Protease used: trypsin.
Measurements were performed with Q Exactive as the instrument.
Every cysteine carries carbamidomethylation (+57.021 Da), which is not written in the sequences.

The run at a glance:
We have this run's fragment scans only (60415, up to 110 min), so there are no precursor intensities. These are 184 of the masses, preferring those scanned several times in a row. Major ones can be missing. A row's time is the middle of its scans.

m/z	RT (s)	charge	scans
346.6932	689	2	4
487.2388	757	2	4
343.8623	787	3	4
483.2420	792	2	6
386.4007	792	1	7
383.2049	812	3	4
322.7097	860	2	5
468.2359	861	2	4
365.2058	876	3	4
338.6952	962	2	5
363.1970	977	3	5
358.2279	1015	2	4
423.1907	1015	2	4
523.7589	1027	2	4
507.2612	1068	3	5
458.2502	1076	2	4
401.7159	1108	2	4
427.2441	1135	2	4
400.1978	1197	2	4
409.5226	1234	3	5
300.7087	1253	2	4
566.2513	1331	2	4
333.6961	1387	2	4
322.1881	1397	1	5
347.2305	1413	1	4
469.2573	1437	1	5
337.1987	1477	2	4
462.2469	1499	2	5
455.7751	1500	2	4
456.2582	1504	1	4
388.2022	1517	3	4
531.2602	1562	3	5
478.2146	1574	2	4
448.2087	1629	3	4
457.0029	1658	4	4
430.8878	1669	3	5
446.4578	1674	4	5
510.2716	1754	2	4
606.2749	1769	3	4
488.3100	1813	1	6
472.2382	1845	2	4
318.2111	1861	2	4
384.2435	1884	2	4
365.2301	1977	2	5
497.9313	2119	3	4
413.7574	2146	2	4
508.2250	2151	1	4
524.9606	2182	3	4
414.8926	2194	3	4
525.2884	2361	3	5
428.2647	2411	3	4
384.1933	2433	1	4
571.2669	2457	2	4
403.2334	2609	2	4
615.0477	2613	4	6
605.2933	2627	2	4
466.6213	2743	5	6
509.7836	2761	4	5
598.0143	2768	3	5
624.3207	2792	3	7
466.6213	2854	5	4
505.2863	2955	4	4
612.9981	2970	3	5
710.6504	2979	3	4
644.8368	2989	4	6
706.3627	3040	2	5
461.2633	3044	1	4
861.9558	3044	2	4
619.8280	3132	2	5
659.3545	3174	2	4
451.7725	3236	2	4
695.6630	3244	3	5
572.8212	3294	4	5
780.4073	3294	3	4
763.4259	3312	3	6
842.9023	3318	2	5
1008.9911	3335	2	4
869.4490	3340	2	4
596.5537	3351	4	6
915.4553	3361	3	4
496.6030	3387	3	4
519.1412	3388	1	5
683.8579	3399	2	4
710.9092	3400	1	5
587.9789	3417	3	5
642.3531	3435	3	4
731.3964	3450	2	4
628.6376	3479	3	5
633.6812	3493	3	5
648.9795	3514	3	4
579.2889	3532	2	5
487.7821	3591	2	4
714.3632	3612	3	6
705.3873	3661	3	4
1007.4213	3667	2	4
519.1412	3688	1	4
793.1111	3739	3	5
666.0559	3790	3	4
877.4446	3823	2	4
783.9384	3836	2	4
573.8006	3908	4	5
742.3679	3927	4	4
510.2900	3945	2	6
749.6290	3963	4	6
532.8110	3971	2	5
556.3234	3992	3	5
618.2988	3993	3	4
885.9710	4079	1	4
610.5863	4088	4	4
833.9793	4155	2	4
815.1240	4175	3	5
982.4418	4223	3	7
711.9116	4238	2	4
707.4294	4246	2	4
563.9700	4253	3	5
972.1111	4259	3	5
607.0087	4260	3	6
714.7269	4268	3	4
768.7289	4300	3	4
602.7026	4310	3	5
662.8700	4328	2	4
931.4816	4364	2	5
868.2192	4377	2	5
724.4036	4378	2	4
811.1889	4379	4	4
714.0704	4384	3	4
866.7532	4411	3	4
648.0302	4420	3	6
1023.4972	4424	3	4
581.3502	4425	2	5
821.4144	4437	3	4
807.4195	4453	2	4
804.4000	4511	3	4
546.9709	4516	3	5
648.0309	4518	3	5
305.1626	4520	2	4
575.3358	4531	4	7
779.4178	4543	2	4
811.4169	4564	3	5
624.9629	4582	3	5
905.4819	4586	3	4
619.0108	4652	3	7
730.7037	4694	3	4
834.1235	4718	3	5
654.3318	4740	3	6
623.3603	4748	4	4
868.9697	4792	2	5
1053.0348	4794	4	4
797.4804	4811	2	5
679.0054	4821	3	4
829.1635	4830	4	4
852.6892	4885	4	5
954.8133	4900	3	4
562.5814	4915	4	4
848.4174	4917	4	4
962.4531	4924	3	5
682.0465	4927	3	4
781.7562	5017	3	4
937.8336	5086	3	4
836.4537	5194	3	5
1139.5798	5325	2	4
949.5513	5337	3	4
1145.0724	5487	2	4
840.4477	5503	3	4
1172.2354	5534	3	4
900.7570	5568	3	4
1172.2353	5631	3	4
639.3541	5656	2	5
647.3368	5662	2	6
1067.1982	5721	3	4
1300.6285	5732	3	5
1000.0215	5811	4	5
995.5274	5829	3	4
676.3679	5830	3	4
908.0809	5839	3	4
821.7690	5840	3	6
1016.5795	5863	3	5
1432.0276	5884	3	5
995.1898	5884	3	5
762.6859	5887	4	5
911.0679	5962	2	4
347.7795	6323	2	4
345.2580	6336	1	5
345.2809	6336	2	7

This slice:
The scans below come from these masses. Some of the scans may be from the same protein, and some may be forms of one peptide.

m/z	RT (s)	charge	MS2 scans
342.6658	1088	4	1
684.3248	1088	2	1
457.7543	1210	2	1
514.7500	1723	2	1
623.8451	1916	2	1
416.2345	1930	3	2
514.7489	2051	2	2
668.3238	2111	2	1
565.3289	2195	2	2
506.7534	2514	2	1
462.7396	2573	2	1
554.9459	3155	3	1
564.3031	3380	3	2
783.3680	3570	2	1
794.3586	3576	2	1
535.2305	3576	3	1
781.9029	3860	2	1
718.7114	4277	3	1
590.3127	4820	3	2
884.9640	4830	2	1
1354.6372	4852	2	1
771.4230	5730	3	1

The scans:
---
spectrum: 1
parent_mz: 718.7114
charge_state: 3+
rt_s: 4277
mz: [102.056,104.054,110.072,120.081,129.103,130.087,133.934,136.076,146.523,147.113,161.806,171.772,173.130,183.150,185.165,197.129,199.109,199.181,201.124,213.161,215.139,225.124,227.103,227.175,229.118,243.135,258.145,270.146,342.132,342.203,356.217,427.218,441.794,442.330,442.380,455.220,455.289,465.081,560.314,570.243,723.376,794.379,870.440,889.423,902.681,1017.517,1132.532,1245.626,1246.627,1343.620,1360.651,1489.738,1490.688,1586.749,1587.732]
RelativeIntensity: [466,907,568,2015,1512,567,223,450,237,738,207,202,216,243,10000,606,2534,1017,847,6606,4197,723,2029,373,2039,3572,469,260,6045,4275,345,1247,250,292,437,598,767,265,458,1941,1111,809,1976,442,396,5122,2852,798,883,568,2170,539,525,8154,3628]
Annotated peaks: y1 147.113 | y4 560.314 | y5 723.376 | y6 870.440 | y7 1017.517 | y8 1132.532 | y9 1245.626 | y10 1360.651 | y12 1586.749 | b2 213.161 | b3 342.203 | b4 455.289 | y1-H2O 129.103 | y1-NH3 130.087 | y2-NH3 258.145 | y6-NH3 2+ 427.218 | y10-NH3 1343.620 | a2 185.165 | internal-PE-CO 199.109 | internal-LI-CO 199.181 | internal-VE-CO 201.124 | internal-EL-CO 215.139 | internal-EL-H2O 225.124 | internal-PE 227.103 | internal-LI 227.175 | internal-VE 229.118 | internal-EL 243.135 | internal-PED 342.132 | internal-ELI 356.217 | internal-PEDID 570.243 | immonium E 102.056 | immonium F 120.081 | immonium Y 136.076 | y9 13C 1246.627
Matches: {"LVELIPEDIDFFYREQK": "99%"}

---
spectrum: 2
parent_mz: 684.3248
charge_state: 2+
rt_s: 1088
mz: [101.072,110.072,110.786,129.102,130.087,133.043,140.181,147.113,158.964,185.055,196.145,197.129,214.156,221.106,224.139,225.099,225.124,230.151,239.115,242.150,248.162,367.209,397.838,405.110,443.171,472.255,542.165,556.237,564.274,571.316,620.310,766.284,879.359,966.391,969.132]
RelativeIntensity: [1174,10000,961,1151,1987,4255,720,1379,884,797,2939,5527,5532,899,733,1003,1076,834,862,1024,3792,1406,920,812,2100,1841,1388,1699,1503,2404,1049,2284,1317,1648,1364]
Annotated peaks: y1 147.113 | y2 248.162 | y4 472.255 | b2 242.150 | y1-H2O 129.102 | y1-NH3 130.087 | y2-H2O 230.151 | y3-H2O 367.209 | b2-H2O 224.139 | b2-NH3 225.124 | b6-NH3 766.284 | b7-NH3 879.359 | b8-NH3 966.391 | a1 101.072 | a2 214.156 | internal-SH 225.099 | internal-HT 239.115 | internal-CDE 405.110 | internal-CDEH 542.165 | immonium H 110.072 | immonium C(cam) 133.043
Matches: {"QLCDEHLSHTK": "90%"}

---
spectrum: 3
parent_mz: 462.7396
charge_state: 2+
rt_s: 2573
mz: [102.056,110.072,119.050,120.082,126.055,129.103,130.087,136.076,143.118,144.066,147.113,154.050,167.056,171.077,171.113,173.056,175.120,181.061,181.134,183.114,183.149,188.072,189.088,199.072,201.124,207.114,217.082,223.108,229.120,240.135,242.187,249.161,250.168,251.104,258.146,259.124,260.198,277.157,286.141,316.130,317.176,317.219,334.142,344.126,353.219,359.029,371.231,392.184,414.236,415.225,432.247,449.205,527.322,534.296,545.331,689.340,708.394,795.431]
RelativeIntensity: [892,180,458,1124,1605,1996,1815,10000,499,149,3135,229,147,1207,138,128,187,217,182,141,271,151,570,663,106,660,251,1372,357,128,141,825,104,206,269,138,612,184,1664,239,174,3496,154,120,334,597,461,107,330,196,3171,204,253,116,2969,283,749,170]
Annotated peaks: y1 147.113 | y2 260.198 | y3 317.219 | y4 432.247 | y5 545.331 | y6 708.394 | y7 795.431 | b2 217.082 | y1-H2O 129.103 | y1-NH3 130.087 | y2-H2O 242.187 | y4-H2O 414.236 | y5-H2O 527.322 | b2-H2O 199.072 | a1 102.056 | a2 189.088 | internal-GL-CO 143.118 | internal-GL 171.113 | internal-DG 173.056 | internal-LD-CO 201.124 | internal-SY-CO 223.108 | internal-LD 229.120 | internal-YL-CO 249.161 | internal-SY 251.104 | internal-YL 277.157 | internal-LDG 286.141 | internal-YLD 392.184 | internal-YLDG 449.205 | immonium Y 136.076
Matches: {"ESYLDGLK": "99%"}

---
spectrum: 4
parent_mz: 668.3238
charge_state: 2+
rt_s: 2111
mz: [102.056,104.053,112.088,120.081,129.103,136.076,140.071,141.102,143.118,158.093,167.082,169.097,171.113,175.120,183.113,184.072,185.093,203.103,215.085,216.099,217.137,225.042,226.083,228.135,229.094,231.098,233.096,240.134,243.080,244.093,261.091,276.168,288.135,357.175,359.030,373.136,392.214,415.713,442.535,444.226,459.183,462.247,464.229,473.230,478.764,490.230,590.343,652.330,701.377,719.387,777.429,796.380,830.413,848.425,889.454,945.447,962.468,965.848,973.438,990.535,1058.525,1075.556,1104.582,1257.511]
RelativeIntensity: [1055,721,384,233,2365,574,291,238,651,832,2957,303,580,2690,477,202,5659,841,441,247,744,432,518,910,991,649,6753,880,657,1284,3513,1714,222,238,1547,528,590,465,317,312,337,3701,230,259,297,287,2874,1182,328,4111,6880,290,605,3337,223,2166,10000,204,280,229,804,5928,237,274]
Annotated peaks: y1 175.120 | y2 276.168 | y3 462.247 | y4 590.343 | y5 719.387 | y6 848.425 | y7 962.468 | y8 1075.556 | b2 261.091 | y1-NH3 158.093 | y5-H2O 701.377 | y6-H2O 830.413 | y6-H2O 2+ 415.713 | y7-NH3 945.447 | y7-NH3 2+ 473.230 | y8-NH3 1058.525 | b2-H2O 243.080 | a1 102.056 | a2 233.096 | internal-NE-CO 216.099 | internal-NE-H2O 226.083 | internal-LN 228.135 | internal-NE 244.093 | internal-WT 288.135 | internal-LNE 357.175 | internal-NEE 373.136 | internal-EKW 444.226 | immonium M 104.053 | immonium R-NH3 112.088
Matches: {"EMLNEEKWTR": "99%"}

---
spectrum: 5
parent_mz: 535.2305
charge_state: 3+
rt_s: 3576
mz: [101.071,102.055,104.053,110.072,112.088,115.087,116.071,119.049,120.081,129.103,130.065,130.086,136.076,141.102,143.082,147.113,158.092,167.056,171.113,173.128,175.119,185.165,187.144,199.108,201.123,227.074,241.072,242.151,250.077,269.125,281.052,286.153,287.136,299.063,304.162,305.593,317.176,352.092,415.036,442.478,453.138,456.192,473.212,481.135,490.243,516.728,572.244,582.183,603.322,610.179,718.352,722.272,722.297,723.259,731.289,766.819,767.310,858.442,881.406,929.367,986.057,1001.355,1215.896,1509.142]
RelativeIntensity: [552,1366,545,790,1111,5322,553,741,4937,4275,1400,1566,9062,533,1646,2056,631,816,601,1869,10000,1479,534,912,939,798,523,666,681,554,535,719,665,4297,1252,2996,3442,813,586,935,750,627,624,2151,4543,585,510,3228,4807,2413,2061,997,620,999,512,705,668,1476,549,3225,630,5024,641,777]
Annotated peaks: y1 175.119 | y2 304.162 | y3 490.243 | y4 603.322 | y5 718.352 | y6 881.406 | y12 2+ 766.819 | b2 143.082 | b5 481.135 | b6 610.179 | b7 723.259 | b9 1001.355 | y1-NH3 158.092 | y2-H2O 286.153 | y2-NH3 287.136 | y3-NH3 473.212 | y11-H2O 2+ 722.297 | a2 115.087 | a5 453.138 | a6 582.183 | immonium E 102.055 | immonium R-NH3 112.088 | immonium Y 136.076
Matches: {"AAGNEEIYDIWER plus a calcium ion in place of two protons (+37.947 Da), site not determined": "90%"}

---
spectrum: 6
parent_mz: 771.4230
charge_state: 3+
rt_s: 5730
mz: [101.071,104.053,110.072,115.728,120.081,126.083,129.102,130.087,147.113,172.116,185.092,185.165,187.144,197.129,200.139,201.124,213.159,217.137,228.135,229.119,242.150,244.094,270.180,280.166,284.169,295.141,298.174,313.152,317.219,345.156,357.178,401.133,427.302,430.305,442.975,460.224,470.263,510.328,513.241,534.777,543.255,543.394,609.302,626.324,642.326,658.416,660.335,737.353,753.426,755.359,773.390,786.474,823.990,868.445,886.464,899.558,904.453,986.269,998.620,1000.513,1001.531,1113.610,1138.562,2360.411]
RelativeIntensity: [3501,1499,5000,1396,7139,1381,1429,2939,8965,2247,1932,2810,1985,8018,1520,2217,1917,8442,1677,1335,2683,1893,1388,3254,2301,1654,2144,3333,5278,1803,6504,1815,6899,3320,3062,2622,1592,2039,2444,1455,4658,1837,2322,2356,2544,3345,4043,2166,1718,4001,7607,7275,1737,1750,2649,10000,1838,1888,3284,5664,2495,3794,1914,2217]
Annotated peaks: y1 147.113 | y2 284.169 | y4 513.241 | y5 626.324 | y6 773.390 | y8 1000.513 | y9 1113.610 | b2 242.150 | b4 470.263 | b8 886.464 | y1-H2O 129.102 | y1-NH3 130.087 | y5-NH3 609.302 | b7-H2O 755.359 | b8-H2O 868.445 | a1 101.071 | immonium H 110.072 | immonium F 120.081
Matches: {"QLLDDSTLVTLINIFIDNHK": "99%"}
Further peaks fit a co-eluting peptide: MLPTNFTVPSILVIQDIIGIK/3 at m/z 771.45, with y3 317.219 | y4 430.305 | y6 658.416 | y7 786.474 | y8 899.558 | y9 998.620

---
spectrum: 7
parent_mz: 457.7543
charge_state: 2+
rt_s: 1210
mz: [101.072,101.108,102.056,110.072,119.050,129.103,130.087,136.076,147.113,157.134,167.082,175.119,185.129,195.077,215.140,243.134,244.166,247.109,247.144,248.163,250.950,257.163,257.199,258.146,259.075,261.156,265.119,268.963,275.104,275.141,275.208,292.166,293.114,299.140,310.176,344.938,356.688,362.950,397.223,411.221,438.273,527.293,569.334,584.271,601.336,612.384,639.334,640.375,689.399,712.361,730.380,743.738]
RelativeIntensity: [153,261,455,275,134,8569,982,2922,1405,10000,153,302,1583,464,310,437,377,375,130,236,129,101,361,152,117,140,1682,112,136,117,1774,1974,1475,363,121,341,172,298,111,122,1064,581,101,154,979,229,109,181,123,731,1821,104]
Annotated peaks: y1 147.113 | y2 275.208 | y3 438.273 | y4 601.336 | y5 730.380 | b2 185.129 | y1-H2O 129.103 | y1-NH3 130.087 | y2-H2O 257.199 | y5-H2O 2+ 356.688 | a2 157.134 | internal-IE-CO 215.140 | internal-IE 243.134 | internal-EY-CO 265.119 | internal-EY-H2O 275.104 | internal-YK 292.166 | internal-EY 293.114 | internal-EYYK 584.271 | immonium K 101.108 | immonium E 102.056 | immonium Y 136.076
Matches: {"AIEYYKK": "99%"}

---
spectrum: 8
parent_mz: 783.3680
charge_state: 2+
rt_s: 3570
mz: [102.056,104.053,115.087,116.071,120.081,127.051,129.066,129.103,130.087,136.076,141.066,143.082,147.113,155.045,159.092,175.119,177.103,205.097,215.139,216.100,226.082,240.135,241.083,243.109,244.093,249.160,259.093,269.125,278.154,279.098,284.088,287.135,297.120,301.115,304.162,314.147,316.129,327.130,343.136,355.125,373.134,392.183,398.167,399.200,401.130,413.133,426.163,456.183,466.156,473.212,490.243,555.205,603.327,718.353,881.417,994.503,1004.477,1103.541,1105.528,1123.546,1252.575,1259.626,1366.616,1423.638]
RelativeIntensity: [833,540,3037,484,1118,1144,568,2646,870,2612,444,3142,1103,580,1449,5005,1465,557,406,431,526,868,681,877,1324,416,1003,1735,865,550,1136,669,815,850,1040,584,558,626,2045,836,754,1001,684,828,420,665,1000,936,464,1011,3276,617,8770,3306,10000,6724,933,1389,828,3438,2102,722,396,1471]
Compared with scan 5, this peptide measures about 37.95 Da lighter. Shared peaks include scan 5's b2, y1, y2, y3, y4, y5 and y6.
Annotated peaks: y1 175.119 | y2 304.162 | y3 490.243 | y4 603.327 | y5 718.353 | y6 881.417 | y7 994.503 | y8 1123.546 | b2 143.082 | b4 314.147 | y2-NH3 287.135 | y3-NH3 473.212 | y8-H2O 1105.528 | b4-NH3 297.120 | b5-NH3 426.163 | b6-NH3 555.205 | a2 115.087 | internal-AG 129.066 | internal-NE-CO 216.100 | internal-NE-H2O 226.082 | internal-EE-H2O 241.083 | internal-AGN 243.109 | internal-NE 244.093 | internal-EE 259.093 | internal-YD 279.098 | internal-GNE 301.115 | internal-WE 316.129 | internal-NEE-H2O 355.125 | internal-NEE 373.134 | internal-IYD 392.183 | immonium E 102.056 | immonium Y 136.076 | immonium W 159.092
Matches: {"AAGNEEIYDIWER": "99%"}

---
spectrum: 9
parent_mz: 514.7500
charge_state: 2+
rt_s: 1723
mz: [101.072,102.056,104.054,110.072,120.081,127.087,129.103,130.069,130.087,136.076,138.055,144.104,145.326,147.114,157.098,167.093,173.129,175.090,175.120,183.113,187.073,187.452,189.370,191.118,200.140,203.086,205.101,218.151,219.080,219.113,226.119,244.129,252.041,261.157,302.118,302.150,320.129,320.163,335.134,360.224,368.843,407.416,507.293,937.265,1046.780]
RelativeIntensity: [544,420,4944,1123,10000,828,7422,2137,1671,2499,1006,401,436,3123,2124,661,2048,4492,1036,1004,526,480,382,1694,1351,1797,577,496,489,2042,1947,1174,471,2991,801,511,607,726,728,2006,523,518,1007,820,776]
Annotated peaks: y1 147.114 | y2 261.157 | y3 360.224 | y4 507.293 | b2 203.086 | y1-H2O 129.103 | y1-NH3 130.087 | y2-NH3 244.129 | a2 175.090 | internal-AF-CO 191.118 | internal-AM[Oxidation] 219.080 | internal-AF 219.113 | internal-AM[Oxidation]T-H2O 302.118 | internal-TAF-H2O 302.150 | internal-AM[Oxidation]T 320.129 | internal-TAF 320.163 | immonium M 104.054 | immonium F 120.081
Matches: {"MAM[Oxidation]TAFVNK": "80%", "M[Oxidation]AMTAFVNK": "15%"}

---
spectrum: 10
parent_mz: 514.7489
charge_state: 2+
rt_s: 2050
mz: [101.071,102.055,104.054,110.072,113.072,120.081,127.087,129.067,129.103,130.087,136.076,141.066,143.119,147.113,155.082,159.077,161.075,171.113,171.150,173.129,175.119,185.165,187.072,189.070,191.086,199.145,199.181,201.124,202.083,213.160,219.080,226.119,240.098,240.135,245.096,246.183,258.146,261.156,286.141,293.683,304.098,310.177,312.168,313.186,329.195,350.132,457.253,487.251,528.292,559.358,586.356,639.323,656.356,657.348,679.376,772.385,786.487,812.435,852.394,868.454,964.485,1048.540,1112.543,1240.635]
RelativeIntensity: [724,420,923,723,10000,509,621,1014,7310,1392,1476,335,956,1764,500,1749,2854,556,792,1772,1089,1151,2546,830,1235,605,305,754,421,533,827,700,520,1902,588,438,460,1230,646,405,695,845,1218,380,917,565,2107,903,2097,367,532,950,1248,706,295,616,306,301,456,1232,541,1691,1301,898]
Annotated peaks: y1 147.113 | y2 261.156 | y6 679.376 | b2 219.080 | y1-H2O 129.103 | y1-NH3 130.087 | b2-CH4SO 155.082 | a2 191.086 | immonium M 104.054 | immonium F 120.081
Matches: {"M[Oxidation]AMTAFVNK": "85%", "MAM[Oxidation]TAFVNK": "5%"}
Further peaks fit a co-eluting peptide: TVSNVGAVGVQAGAPGR/3 at m/z 513.95, with y1 175.119 | b2 201.124 | y3 329.195 | y5 457.253 | y6 528.292 | y9 812.435

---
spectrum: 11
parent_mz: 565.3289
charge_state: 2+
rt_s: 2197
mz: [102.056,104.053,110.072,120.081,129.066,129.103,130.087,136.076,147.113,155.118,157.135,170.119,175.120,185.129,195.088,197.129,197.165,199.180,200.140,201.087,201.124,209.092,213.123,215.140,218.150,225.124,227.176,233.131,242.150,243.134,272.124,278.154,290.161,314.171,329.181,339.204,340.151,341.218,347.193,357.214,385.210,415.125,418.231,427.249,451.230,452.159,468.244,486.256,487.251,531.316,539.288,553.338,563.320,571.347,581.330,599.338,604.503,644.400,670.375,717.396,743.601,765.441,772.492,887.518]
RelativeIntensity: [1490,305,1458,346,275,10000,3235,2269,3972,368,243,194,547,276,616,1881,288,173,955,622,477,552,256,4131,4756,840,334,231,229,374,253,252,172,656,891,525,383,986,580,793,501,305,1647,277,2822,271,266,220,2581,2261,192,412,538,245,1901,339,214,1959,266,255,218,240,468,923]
Annotated peaks: y1 147.113 | y2 218.150 | y3 347.193 | y4 418.231 | y5 531.316 | y6 644.400 | y7 772.492 | y8 887.518 | b2 243.134 | b4 486.256 | b5 599.338 | y1-H2O 129.103 | y1-NH3 130.087 | y2-H2O 200.140 | y2-NH3 201.124 | y3-H2O 329.181 | b2-H2O 225.124 | b3-H2O 340.151 | b4-H2O 468.244 | b5-H2O 581.330 | a1 102.056 | a2 215.140 | a5 571.347 | internal-IA-CO 157.135 | internal-IA 185.129 | internal-II-CO 199.180 | internal-AE 201.087 | internal-II 227.176 | internal-AEA 272.124 | internal-IAE 314.171 | internal-LDK 357.214 | internal-IAEA 385.210
Matches: {"ELDKIIAEAK": "99%"}

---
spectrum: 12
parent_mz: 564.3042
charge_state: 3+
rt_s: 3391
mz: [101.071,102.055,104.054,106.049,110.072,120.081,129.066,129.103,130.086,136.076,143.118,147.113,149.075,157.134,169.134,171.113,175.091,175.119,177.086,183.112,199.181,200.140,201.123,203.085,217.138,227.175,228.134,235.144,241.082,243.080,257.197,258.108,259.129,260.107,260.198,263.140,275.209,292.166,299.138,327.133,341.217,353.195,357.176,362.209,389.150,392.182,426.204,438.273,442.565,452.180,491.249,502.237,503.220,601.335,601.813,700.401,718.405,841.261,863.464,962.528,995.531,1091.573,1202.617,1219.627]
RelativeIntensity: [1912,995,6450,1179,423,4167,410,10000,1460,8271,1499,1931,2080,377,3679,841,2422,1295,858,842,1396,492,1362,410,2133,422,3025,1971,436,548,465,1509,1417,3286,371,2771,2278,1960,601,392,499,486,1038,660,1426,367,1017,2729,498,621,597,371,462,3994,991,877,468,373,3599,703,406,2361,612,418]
Annotated peaks: y1 147.113 | y2 275.209 | y3 438.273 | y4 601.335 | y5 700.401 | y6 863.464 | y7 962.528 | y8 1091.573 | y9 1219.627 | b3 228.134 | b4 341.217 | y1-H2O 129.103 | y1-NH3 130.086 | y2-H2O 257.197 | y9-NH3 1202.617 | y9-NH3 2+ 601.813 | a3 200.140 | internal-QEV 357.176 | internal-VYV 362.209 | internal-MQE 389.150 | internal-EVY 392.182 | internal-YVY 426.204 | internal-EVYV 491.249 | immonium Q 101.071 | immonium E 102.055 | immonium M 104.054 | immonium Y 136.076
Matches: {"GGLLMQEVYVYYKK": "99%"}

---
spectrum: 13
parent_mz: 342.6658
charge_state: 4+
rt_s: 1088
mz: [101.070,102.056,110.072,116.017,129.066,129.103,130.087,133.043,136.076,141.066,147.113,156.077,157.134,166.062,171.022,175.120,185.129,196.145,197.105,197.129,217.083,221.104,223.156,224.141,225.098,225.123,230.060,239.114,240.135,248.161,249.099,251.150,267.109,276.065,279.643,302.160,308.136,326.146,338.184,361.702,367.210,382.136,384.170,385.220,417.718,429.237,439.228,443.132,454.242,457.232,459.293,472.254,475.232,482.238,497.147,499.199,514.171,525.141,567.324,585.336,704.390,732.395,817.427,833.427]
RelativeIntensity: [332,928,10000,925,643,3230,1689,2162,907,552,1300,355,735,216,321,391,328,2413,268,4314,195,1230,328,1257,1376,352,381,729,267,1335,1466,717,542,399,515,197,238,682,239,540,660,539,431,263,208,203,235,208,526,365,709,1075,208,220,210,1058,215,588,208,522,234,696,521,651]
The same neutral mass as scan 2, at another charge and at about the same time. The peaks in common include that scan's y1, y2 and y4.
Annotated peaks: y1 147.113 | y2 248.161 | y3 385.220 | y4 472.254 | y5 585.336 | y6 2+ 361.702 | y1-H2O 129.103 | y1-NH3 130.087 | y3-H2O 367.210 | y4-H2O 454.242 | y5-H2O 567.324 | y6-H2O 704.390 | y7-H2O 833.427 | b2-H2O 224.141 | b2-NH3 225.123 | b3-H2O 384.170 | b4-H2O 499.199 | a1 101.070 | internal-SH-CO 197.105 | internal-HT-H2O 221.104 | internal-HL-CO 223.156 | internal-SH 225.098 | internal-HT 239.114 | internal-EH-H2O 249.099 | internal-HL 251.150 | internal-EH 267.109 | internal-CD 276.065 | internal-SHT-H2O 308.136 | internal-SHT 326.146 | internal-HLS 338.184 | internal-DEH 382.136 | internal-LSHT 439.228 | immonium E 102.056 | immonium H 110.072 | immonium C(cam) 133.043
Matches: {"QLCDEHLSHTK": "99%"}

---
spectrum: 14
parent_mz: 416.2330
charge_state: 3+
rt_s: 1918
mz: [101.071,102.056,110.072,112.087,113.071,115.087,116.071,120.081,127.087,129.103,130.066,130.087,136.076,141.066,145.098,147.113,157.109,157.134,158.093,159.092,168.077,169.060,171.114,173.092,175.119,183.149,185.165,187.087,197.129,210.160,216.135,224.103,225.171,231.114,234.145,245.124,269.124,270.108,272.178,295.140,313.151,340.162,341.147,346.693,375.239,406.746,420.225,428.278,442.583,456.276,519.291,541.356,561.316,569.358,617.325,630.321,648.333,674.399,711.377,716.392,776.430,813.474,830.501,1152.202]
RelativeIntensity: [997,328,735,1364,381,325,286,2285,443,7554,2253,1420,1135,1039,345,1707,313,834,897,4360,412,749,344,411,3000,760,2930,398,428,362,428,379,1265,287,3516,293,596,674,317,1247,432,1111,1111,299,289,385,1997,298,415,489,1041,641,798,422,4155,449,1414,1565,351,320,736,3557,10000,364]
Annotated peaks: y1 147.113 | y2 234.145 | y3 420.225 | y4 519.291 | y5 648.333 | y6 776.430 | y1-H2O 129.103 | y1-NH3 130.087 | y2-H2O 216.135 | y5-H2O 630.321 | b2-H2O 168.077 | b2-NH3 169.060 | b3-H2O 269.124 | b3-NH3 270.108 | b4-H2O 340.162 | b4-NH3 341.147 | a1 101.071 | a2 158.093 | immonium E 102.056 | immonium W 159.092
Matches: {"QGTAIKEVWSK": "99%"}

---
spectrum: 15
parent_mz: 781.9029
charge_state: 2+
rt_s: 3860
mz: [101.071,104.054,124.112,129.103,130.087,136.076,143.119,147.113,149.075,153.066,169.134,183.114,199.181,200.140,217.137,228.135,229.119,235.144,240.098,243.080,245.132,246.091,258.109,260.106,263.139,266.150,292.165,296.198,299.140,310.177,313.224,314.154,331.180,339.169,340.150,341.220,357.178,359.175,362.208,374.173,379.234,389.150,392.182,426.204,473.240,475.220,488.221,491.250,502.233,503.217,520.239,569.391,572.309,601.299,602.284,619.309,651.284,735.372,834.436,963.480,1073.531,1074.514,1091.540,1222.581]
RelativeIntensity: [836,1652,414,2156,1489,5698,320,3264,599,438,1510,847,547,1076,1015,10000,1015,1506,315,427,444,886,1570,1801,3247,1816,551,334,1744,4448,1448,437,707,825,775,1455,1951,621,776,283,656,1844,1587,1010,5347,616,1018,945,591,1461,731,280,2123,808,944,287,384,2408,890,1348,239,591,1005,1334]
Against scan 12, this peptide measures about 128.10 Da lighter. The peaks in common include that scan's b3, b4 and y1. Shifted by that mass: that scan's y3 to 310.177 (y2 here), y4 to 473.240 (y3 here), y5 to 572.309 (y4 here), y6 to 735.372 (y5 here), y7 to 834.436 (y6 here).
Annotated peaks: y1 147.113 | y2 310.177 | y3 473.240 | y4 572.309 | y5 735.372 | y6 834.436 | y7 963.480 | y8 1091.540 | y9 1222.581 | b3 228.135 | b4 341.220 | y1-H2O 129.103 | y1-NH3 130.087 | y2-H2O 292.165 | y8-NH3 1074.514 | b10-NH3 1073.531 | a3 200.140 | a4 313.224 | internal-LM-CO 217.137 | internal-EV 229.119 | internal-VY-CO 235.144 | internal-QE-H2O 240.098 | internal-LM 245.132 | internal-QE 258.109 | internal-MQ 260.106 | internal-VY 263.139 | internal-QEV-H2O 339.169 | internal-QEV 357.178 | internal-VYV 362.208 | internal-EVY-H2O 374.173 | internal-MQE 389.150 | internal-EVY 392.182 | internal-YVY 426.204 | internal-MQEV 488.221 | internal-EVYV 491.250 | internal-LMQE 502.233 | internal-QEVY 520.239 | immonium Q 101.071 | immonium M 104.054 | immonium Y 136.076
Matches: {"GGLLMQEVYVYYK": "99%"}

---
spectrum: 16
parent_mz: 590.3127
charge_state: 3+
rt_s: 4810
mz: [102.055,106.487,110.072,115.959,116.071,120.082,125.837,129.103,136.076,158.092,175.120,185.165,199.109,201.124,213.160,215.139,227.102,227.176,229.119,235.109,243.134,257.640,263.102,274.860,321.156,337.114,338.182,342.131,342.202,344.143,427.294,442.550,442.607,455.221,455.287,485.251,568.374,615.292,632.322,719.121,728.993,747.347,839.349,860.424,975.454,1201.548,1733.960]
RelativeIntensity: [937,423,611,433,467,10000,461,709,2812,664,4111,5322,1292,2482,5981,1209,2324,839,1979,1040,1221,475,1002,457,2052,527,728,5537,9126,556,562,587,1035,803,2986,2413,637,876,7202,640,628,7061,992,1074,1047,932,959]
Relative to scan 1, the neutral mass is about 385.20 Da lighter. Recurring here: that scan's b2, b3 and b4. Moved by the same mass: scan 1's y4 to 175.120 (y1 here), y5 to 338.182 (y2 here), y6 to 485.251 (y3 here), y7 to 632.322 (y4 here), y8 to 747.347 (y5 here).
Annotated peaks: y1 175.120 | y2 338.182 | y3 485.251 | y4 632.322 | y5 747.347 | y6 860.424 | y7 975.454 | y9 1201.548 | b2 213.160 | b3 342.202 | b4 455.287 | b5 568.374 | y1-NH3 158.092 | y2-NH3 321.156 | y4-NH3 615.292 | a2 185.165 | a4 427.294 | internal-PE-CO 199.109 | internal-VE-CO 201.124 | internal-EL-CO 215.139 | internal-PE 227.102 | internal-LI 227.176 | internal-VE 229.119 | internal-DF-CO 235.109 | internal-EL 243.134 | internal-DF 263.102 | internal-PED 342.131 | internal-DID 344.143 | immonium E 102.055 | immonium F 120.082 | immonium Y 136.076
Matches: {"LVELIPEDIDFFYR": "99%"}

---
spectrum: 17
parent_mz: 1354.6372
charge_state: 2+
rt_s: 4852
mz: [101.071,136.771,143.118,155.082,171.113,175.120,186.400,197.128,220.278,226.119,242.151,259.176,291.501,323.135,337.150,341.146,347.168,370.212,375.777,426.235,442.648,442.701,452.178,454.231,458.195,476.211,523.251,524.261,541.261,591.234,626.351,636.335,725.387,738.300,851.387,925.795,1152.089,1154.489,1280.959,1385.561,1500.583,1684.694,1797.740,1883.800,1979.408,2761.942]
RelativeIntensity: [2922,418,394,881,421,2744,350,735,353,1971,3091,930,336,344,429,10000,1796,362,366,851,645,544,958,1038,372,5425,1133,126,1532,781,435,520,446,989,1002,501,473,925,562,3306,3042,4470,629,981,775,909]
Annotated peaks: no ion series assigned
Matches: unassigned
A peptide near this m/z would explain some peaks: AGLQPGADISIALDCASSELFDEGDR/2 at m/z 1354.14, with y1 175.120 | b3 242.151 | y3 347.168 | b4 370.212 | y4 476.211 | y5 591.234 | y7 851.387 | y10 1154.489 | y12 1385.561 | y13 1500.583

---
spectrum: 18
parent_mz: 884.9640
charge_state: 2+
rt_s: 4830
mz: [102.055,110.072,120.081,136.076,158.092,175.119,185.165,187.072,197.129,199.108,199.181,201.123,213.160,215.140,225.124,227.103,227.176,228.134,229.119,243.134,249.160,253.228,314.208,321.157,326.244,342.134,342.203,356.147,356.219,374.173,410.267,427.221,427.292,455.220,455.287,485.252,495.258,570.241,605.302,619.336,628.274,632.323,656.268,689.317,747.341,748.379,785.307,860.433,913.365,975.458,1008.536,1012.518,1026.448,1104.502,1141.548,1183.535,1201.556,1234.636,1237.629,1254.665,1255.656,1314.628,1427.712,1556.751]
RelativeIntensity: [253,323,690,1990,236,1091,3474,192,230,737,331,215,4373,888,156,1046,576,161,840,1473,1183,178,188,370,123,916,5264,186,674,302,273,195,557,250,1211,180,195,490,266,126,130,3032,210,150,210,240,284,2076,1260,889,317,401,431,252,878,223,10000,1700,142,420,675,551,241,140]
The same neutral mass as scan 16, at another charge and at about the same time. The peaks in common include scan 16's b4, y1, y3, y4, y5, y6, y7 and y9.
Annotated peaks: y1 175.119 | y3 485.252 | y4 632.323 | y5 747.341 | y6 860.433 | y7 975.458 | y8 1104.502 | y9 1201.556 | y10 1314.628 | y11 1427.712 | y12 1556.751 | b2 213.160 | b3 342.203 | b4 455.287 | y1-NH3 158.092 | y2-NH3 321.157 | y9-H2O 1183.535 | a2 185.165 | a3 314.208 | a4 427.292 | internal-PE-CO 199.108 | internal-LI-CO 199.181 | internal-VE-CO 201.123 | internal-EL-CO 215.140 | internal-EL-H2O 225.124 | internal-PE 227.103 | internal-LI 227.176 | internal-VE 229.119 | internal-EL 243.134 | internal-ELI 356.219 | internal-PEDID 570.241 | immonium E 102.055 | immonium F 120.081 | immonium Y 136.076
Matches: {"LVELIPEDIDFFYR": "99%"}

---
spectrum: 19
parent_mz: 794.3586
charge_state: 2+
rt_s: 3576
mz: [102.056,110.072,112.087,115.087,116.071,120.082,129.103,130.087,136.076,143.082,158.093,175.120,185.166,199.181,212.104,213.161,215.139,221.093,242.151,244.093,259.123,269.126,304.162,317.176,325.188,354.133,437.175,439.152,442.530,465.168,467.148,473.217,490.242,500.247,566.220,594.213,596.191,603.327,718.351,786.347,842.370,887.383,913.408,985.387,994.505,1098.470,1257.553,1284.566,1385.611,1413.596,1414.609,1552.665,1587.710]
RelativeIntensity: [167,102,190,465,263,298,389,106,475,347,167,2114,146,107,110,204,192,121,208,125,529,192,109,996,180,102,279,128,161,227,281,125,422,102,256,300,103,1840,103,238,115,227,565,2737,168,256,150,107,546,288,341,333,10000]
Compared with scan 8, this peptide measures about 21.98 Da heavier. Recurring here: scan 8's b2, y1, y2, y3, y4, y5 and y7.
Annotated peaks: y1 175.120 | y2 304.162 | y3 490.242 | y4 603.327 | y5 718.351 | y7 994.505 | b2 143.082 | b5 465.168 | b6 594.213 | b9 985.387 | b10 1098.470 | b11 1284.566 | b12 1413.596 | y1-NH3 158.093 | y3-NH3 473.217 | y9-NH3 1257.553 | a2 115.087 | a5 437.175 | a6 566.220 | prec 1587.710 | immonium E 102.056 | immonium R-NH3 112.087 | immonium Y 136.076 | b12 13C 1414.609
Matches: {"AAGNEEIYDIWER with a sodium ion in place of a proton (+21.982 Da); the site is not settled": "90%"}

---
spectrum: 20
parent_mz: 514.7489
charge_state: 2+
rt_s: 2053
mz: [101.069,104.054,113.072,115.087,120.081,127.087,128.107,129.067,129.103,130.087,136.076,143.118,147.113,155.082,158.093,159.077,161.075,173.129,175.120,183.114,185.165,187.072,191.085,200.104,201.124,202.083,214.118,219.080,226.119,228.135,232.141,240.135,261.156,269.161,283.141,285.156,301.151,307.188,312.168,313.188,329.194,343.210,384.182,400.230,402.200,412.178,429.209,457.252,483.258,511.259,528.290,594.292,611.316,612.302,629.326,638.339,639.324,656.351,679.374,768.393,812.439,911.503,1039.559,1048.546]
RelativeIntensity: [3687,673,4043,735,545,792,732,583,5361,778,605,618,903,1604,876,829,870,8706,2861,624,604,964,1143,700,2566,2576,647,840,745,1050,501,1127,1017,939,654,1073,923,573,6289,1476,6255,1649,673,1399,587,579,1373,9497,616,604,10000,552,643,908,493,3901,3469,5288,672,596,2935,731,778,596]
Same precursor as scan 10 and at about the same time. Shared peaks include scan 10's b2, y1, y2 and y6.
Annotated peaks: y1 147.113 | y2 261.156 | y6 679.374 | b2 219.080 | y1-H2O 129.103 | y1-NH3 130.087 | b2-CH4SO 155.082 | a2 191.085 | immonium M 104.054 | immonium F 120.081
Matches: {"M[Oxidation]AMTAFVNK": "70%", "MAM[Oxidation]TAFVNK": "20%"}
Further peaks fit a co-eluting peptide: TVSNVGAVGVQAGAPGR/3 at m/z 513.95, with y1 175.120 | b2 201.124 | y2 232.141 | y3 329.194 | y4 400.230 | b4 402.200 | y5 457.252 | y6 528.290 | b7 629.326 | y7 656.351 | y9 812.439 | y10 911.503 | y12 1039.559

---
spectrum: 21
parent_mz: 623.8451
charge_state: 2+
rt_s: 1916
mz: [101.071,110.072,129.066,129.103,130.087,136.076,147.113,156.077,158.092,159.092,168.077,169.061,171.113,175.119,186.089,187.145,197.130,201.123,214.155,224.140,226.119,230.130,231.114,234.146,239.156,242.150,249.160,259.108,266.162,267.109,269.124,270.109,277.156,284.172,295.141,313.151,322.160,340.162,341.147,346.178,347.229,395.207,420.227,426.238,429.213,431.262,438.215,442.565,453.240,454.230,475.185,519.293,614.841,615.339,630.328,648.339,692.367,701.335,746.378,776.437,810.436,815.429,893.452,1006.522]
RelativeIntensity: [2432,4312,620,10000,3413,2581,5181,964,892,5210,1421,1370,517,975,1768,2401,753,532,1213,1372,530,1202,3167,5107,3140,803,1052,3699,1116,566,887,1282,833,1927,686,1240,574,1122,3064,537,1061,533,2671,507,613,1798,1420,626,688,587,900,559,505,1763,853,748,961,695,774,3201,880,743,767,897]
Same neutral mass as scan 14, in a different charge state and at about the same time. The peaks in common include scan 14's y1, y2, y3, y4, y5 and y6.
Annotated peaks: y1 147.113 | y2 234.146 | y3 420.227 | y4 519.293 | y5 648.339 | y6 776.437 | b2 186.089 | y1-H2O 129.103 | y1-NH3 130.087 | y5-H2O 630.328 | b2-H2O 168.077 | b2-NH3 169.061 | b3-H2O 269.124 | b3-NH3 270.109 | b4-H2O 340.162 | b4-NH3 341.147 | b5-H2O 453.240 | b5-NH3 454.230 | b8-NH3 810.436 | a1 101.071 | a2 158.092 | prec-H2O 2+ 614.841 | prec-NH3 2+ 615.339 | immonium W 159.092
Matches: {"QGTAIKEVWSK": "99%"}

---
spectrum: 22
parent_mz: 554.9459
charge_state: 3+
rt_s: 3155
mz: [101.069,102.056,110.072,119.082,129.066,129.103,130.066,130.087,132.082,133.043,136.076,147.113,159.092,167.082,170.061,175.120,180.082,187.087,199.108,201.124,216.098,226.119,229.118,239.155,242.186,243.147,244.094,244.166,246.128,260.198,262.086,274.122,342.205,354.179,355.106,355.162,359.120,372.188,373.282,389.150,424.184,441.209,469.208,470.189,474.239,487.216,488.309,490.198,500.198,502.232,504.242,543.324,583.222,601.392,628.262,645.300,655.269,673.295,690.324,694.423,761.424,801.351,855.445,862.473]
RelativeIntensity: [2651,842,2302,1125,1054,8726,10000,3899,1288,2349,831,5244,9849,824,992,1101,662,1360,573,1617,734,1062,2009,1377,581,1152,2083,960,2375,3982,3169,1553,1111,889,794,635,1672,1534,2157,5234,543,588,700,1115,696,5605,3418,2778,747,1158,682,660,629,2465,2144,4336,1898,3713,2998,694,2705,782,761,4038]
Annotated peaks: y1 147.113 | y2 260.198 | y3 373.282 | y4 488.309 | y5 601.392 | y6 761.424 | y7 862.473 | b2 243.147 | b3 372.188 | b4 487.216 | b5 673.295 | b6 801.351 | y1-H2O 129.103 | y1-NH3 130.087 | y2-H2O 242.186 | b2-NH3 226.119 | b3-H2O 354.179 | b3-NH3 355.162 | b4-H2O 469.208 | b4-NH3 470.189 | a5 645.300 | internal-IDI 342.205 | internal-NED 359.120 | internal-CID 389.150 | internal-TCID 490.198 | internal-CIDI 502.232 | immonium E 102.056 | immonium C(cam) 133.043 | immonium W 159.092
Matches: {"KNEDWQTCIDILK": "99%"}

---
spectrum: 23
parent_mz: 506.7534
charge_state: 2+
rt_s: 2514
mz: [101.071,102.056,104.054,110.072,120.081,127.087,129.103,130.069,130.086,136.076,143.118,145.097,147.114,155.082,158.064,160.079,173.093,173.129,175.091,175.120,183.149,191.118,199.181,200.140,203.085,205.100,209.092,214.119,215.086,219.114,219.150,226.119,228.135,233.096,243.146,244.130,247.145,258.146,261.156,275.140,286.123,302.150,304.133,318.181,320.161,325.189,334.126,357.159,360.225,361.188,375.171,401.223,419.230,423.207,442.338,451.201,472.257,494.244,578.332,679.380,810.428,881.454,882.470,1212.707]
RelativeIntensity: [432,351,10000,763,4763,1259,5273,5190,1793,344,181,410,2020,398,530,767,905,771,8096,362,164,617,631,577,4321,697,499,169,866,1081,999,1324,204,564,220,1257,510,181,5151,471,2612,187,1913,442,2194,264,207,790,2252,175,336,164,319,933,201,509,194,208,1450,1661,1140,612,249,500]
Against scan 10, this peptide measures about 15.99 Da lighter. Shared peaks include scan 10's y1, y2 and y6. Shifted by that mass: scan 10's b2 to 203.085.
Annotated peaks: y1 147.114 | y2 261.156 | y3 360.225 | y5 578.332 | y6 679.380 | y8 881.454 | b2 203.085 | b3 334.126 | y1-H2O 129.103 | y1-NH3 130.086 | y2-H2O 243.146 | y2-NH3 244.130 | a2 175.091 | internal-TA-CO 145.097 | internal-TA-H2O 155.082 | internal-TA 173.093 | internal-AF-CO 191.118 | internal-MT-CO 205.100 | internal-VN 214.119 | internal-MT-H2O 215.086 | internal-AF 219.114 | internal-FV-CO 219.150 | internal-MT 233.096 | internal-FV 247.145 | internal-AMT-H2O 286.123 | internal-TAF-H2O 302.150 | internal-AMT 304.133 | internal-AFV 318.181 | internal-TAF 320.161 | internal-FVN 361.188 | internal-AMTA 375.171 | internal-TAFV 419.230 | internal-MTAF 451.201 | immonium M 104.054 | immonium F 120.081
Matches: {"MAMTAFVNK": "99%"}

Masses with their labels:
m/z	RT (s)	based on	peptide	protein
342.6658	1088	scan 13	QLCDEHLSHTK	greA
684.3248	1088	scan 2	QLCDEHLSHTK	greA
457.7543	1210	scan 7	AIEYYKK	greA
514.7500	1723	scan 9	MAM[Oxidation]TAFVNK (site uncertain)	crt
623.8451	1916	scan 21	QGTAIKEVWSK	greA
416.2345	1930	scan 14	QGTAIKEVWSK	greA
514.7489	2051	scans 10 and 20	M[Oxidation]AMTAFVNK (site uncertain)	crt
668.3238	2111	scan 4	EMLNEEKWTR	greA
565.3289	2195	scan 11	ELDKIIAEAK	greA
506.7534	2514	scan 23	MAMTAFVNK	crt
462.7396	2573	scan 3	ESYLDGLK	greA
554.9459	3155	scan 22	KNEDWQTCIDILK	greA
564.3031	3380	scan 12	GGLLMQEVYVYYKK	greA
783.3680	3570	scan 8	AAGNEEIYDIWER	greA
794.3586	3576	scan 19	AAGNEEIYDIWER with a sodium ion in place of a proton (+21.982 Da); the site is not settled	greA
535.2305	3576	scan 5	AAGNEEIYDIWER, carrying a calcium ion in place of two protons (+37.947 Da) at an undetermined site	greA
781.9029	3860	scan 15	GGLLMQEVYVYYK	greA
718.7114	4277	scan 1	LVELIPEDIDFFYREQK	greA
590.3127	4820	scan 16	LVELIPEDIDFFYR	greA
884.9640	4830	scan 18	LVELIPEDIDFFYR	greA
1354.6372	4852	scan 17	unlabelled	-
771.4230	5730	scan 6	QLLDDSTLVTLINIFIDNHK	greA

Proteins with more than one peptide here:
- Scans 1, 2, 3, 4, 5, 6, 7, 8, 11, 12, 13, 14, 15, 16, 18, 19, 21 and 22: 13 peptides of Transcription elongation factor GreA (greA, A0A0B7GV08, Treponema phagedenis). These scans cover residues 11-20, 33-42, 44-62, 79-98, 128-140, 168-174, 184-211 and 222-247 of its 893 residues.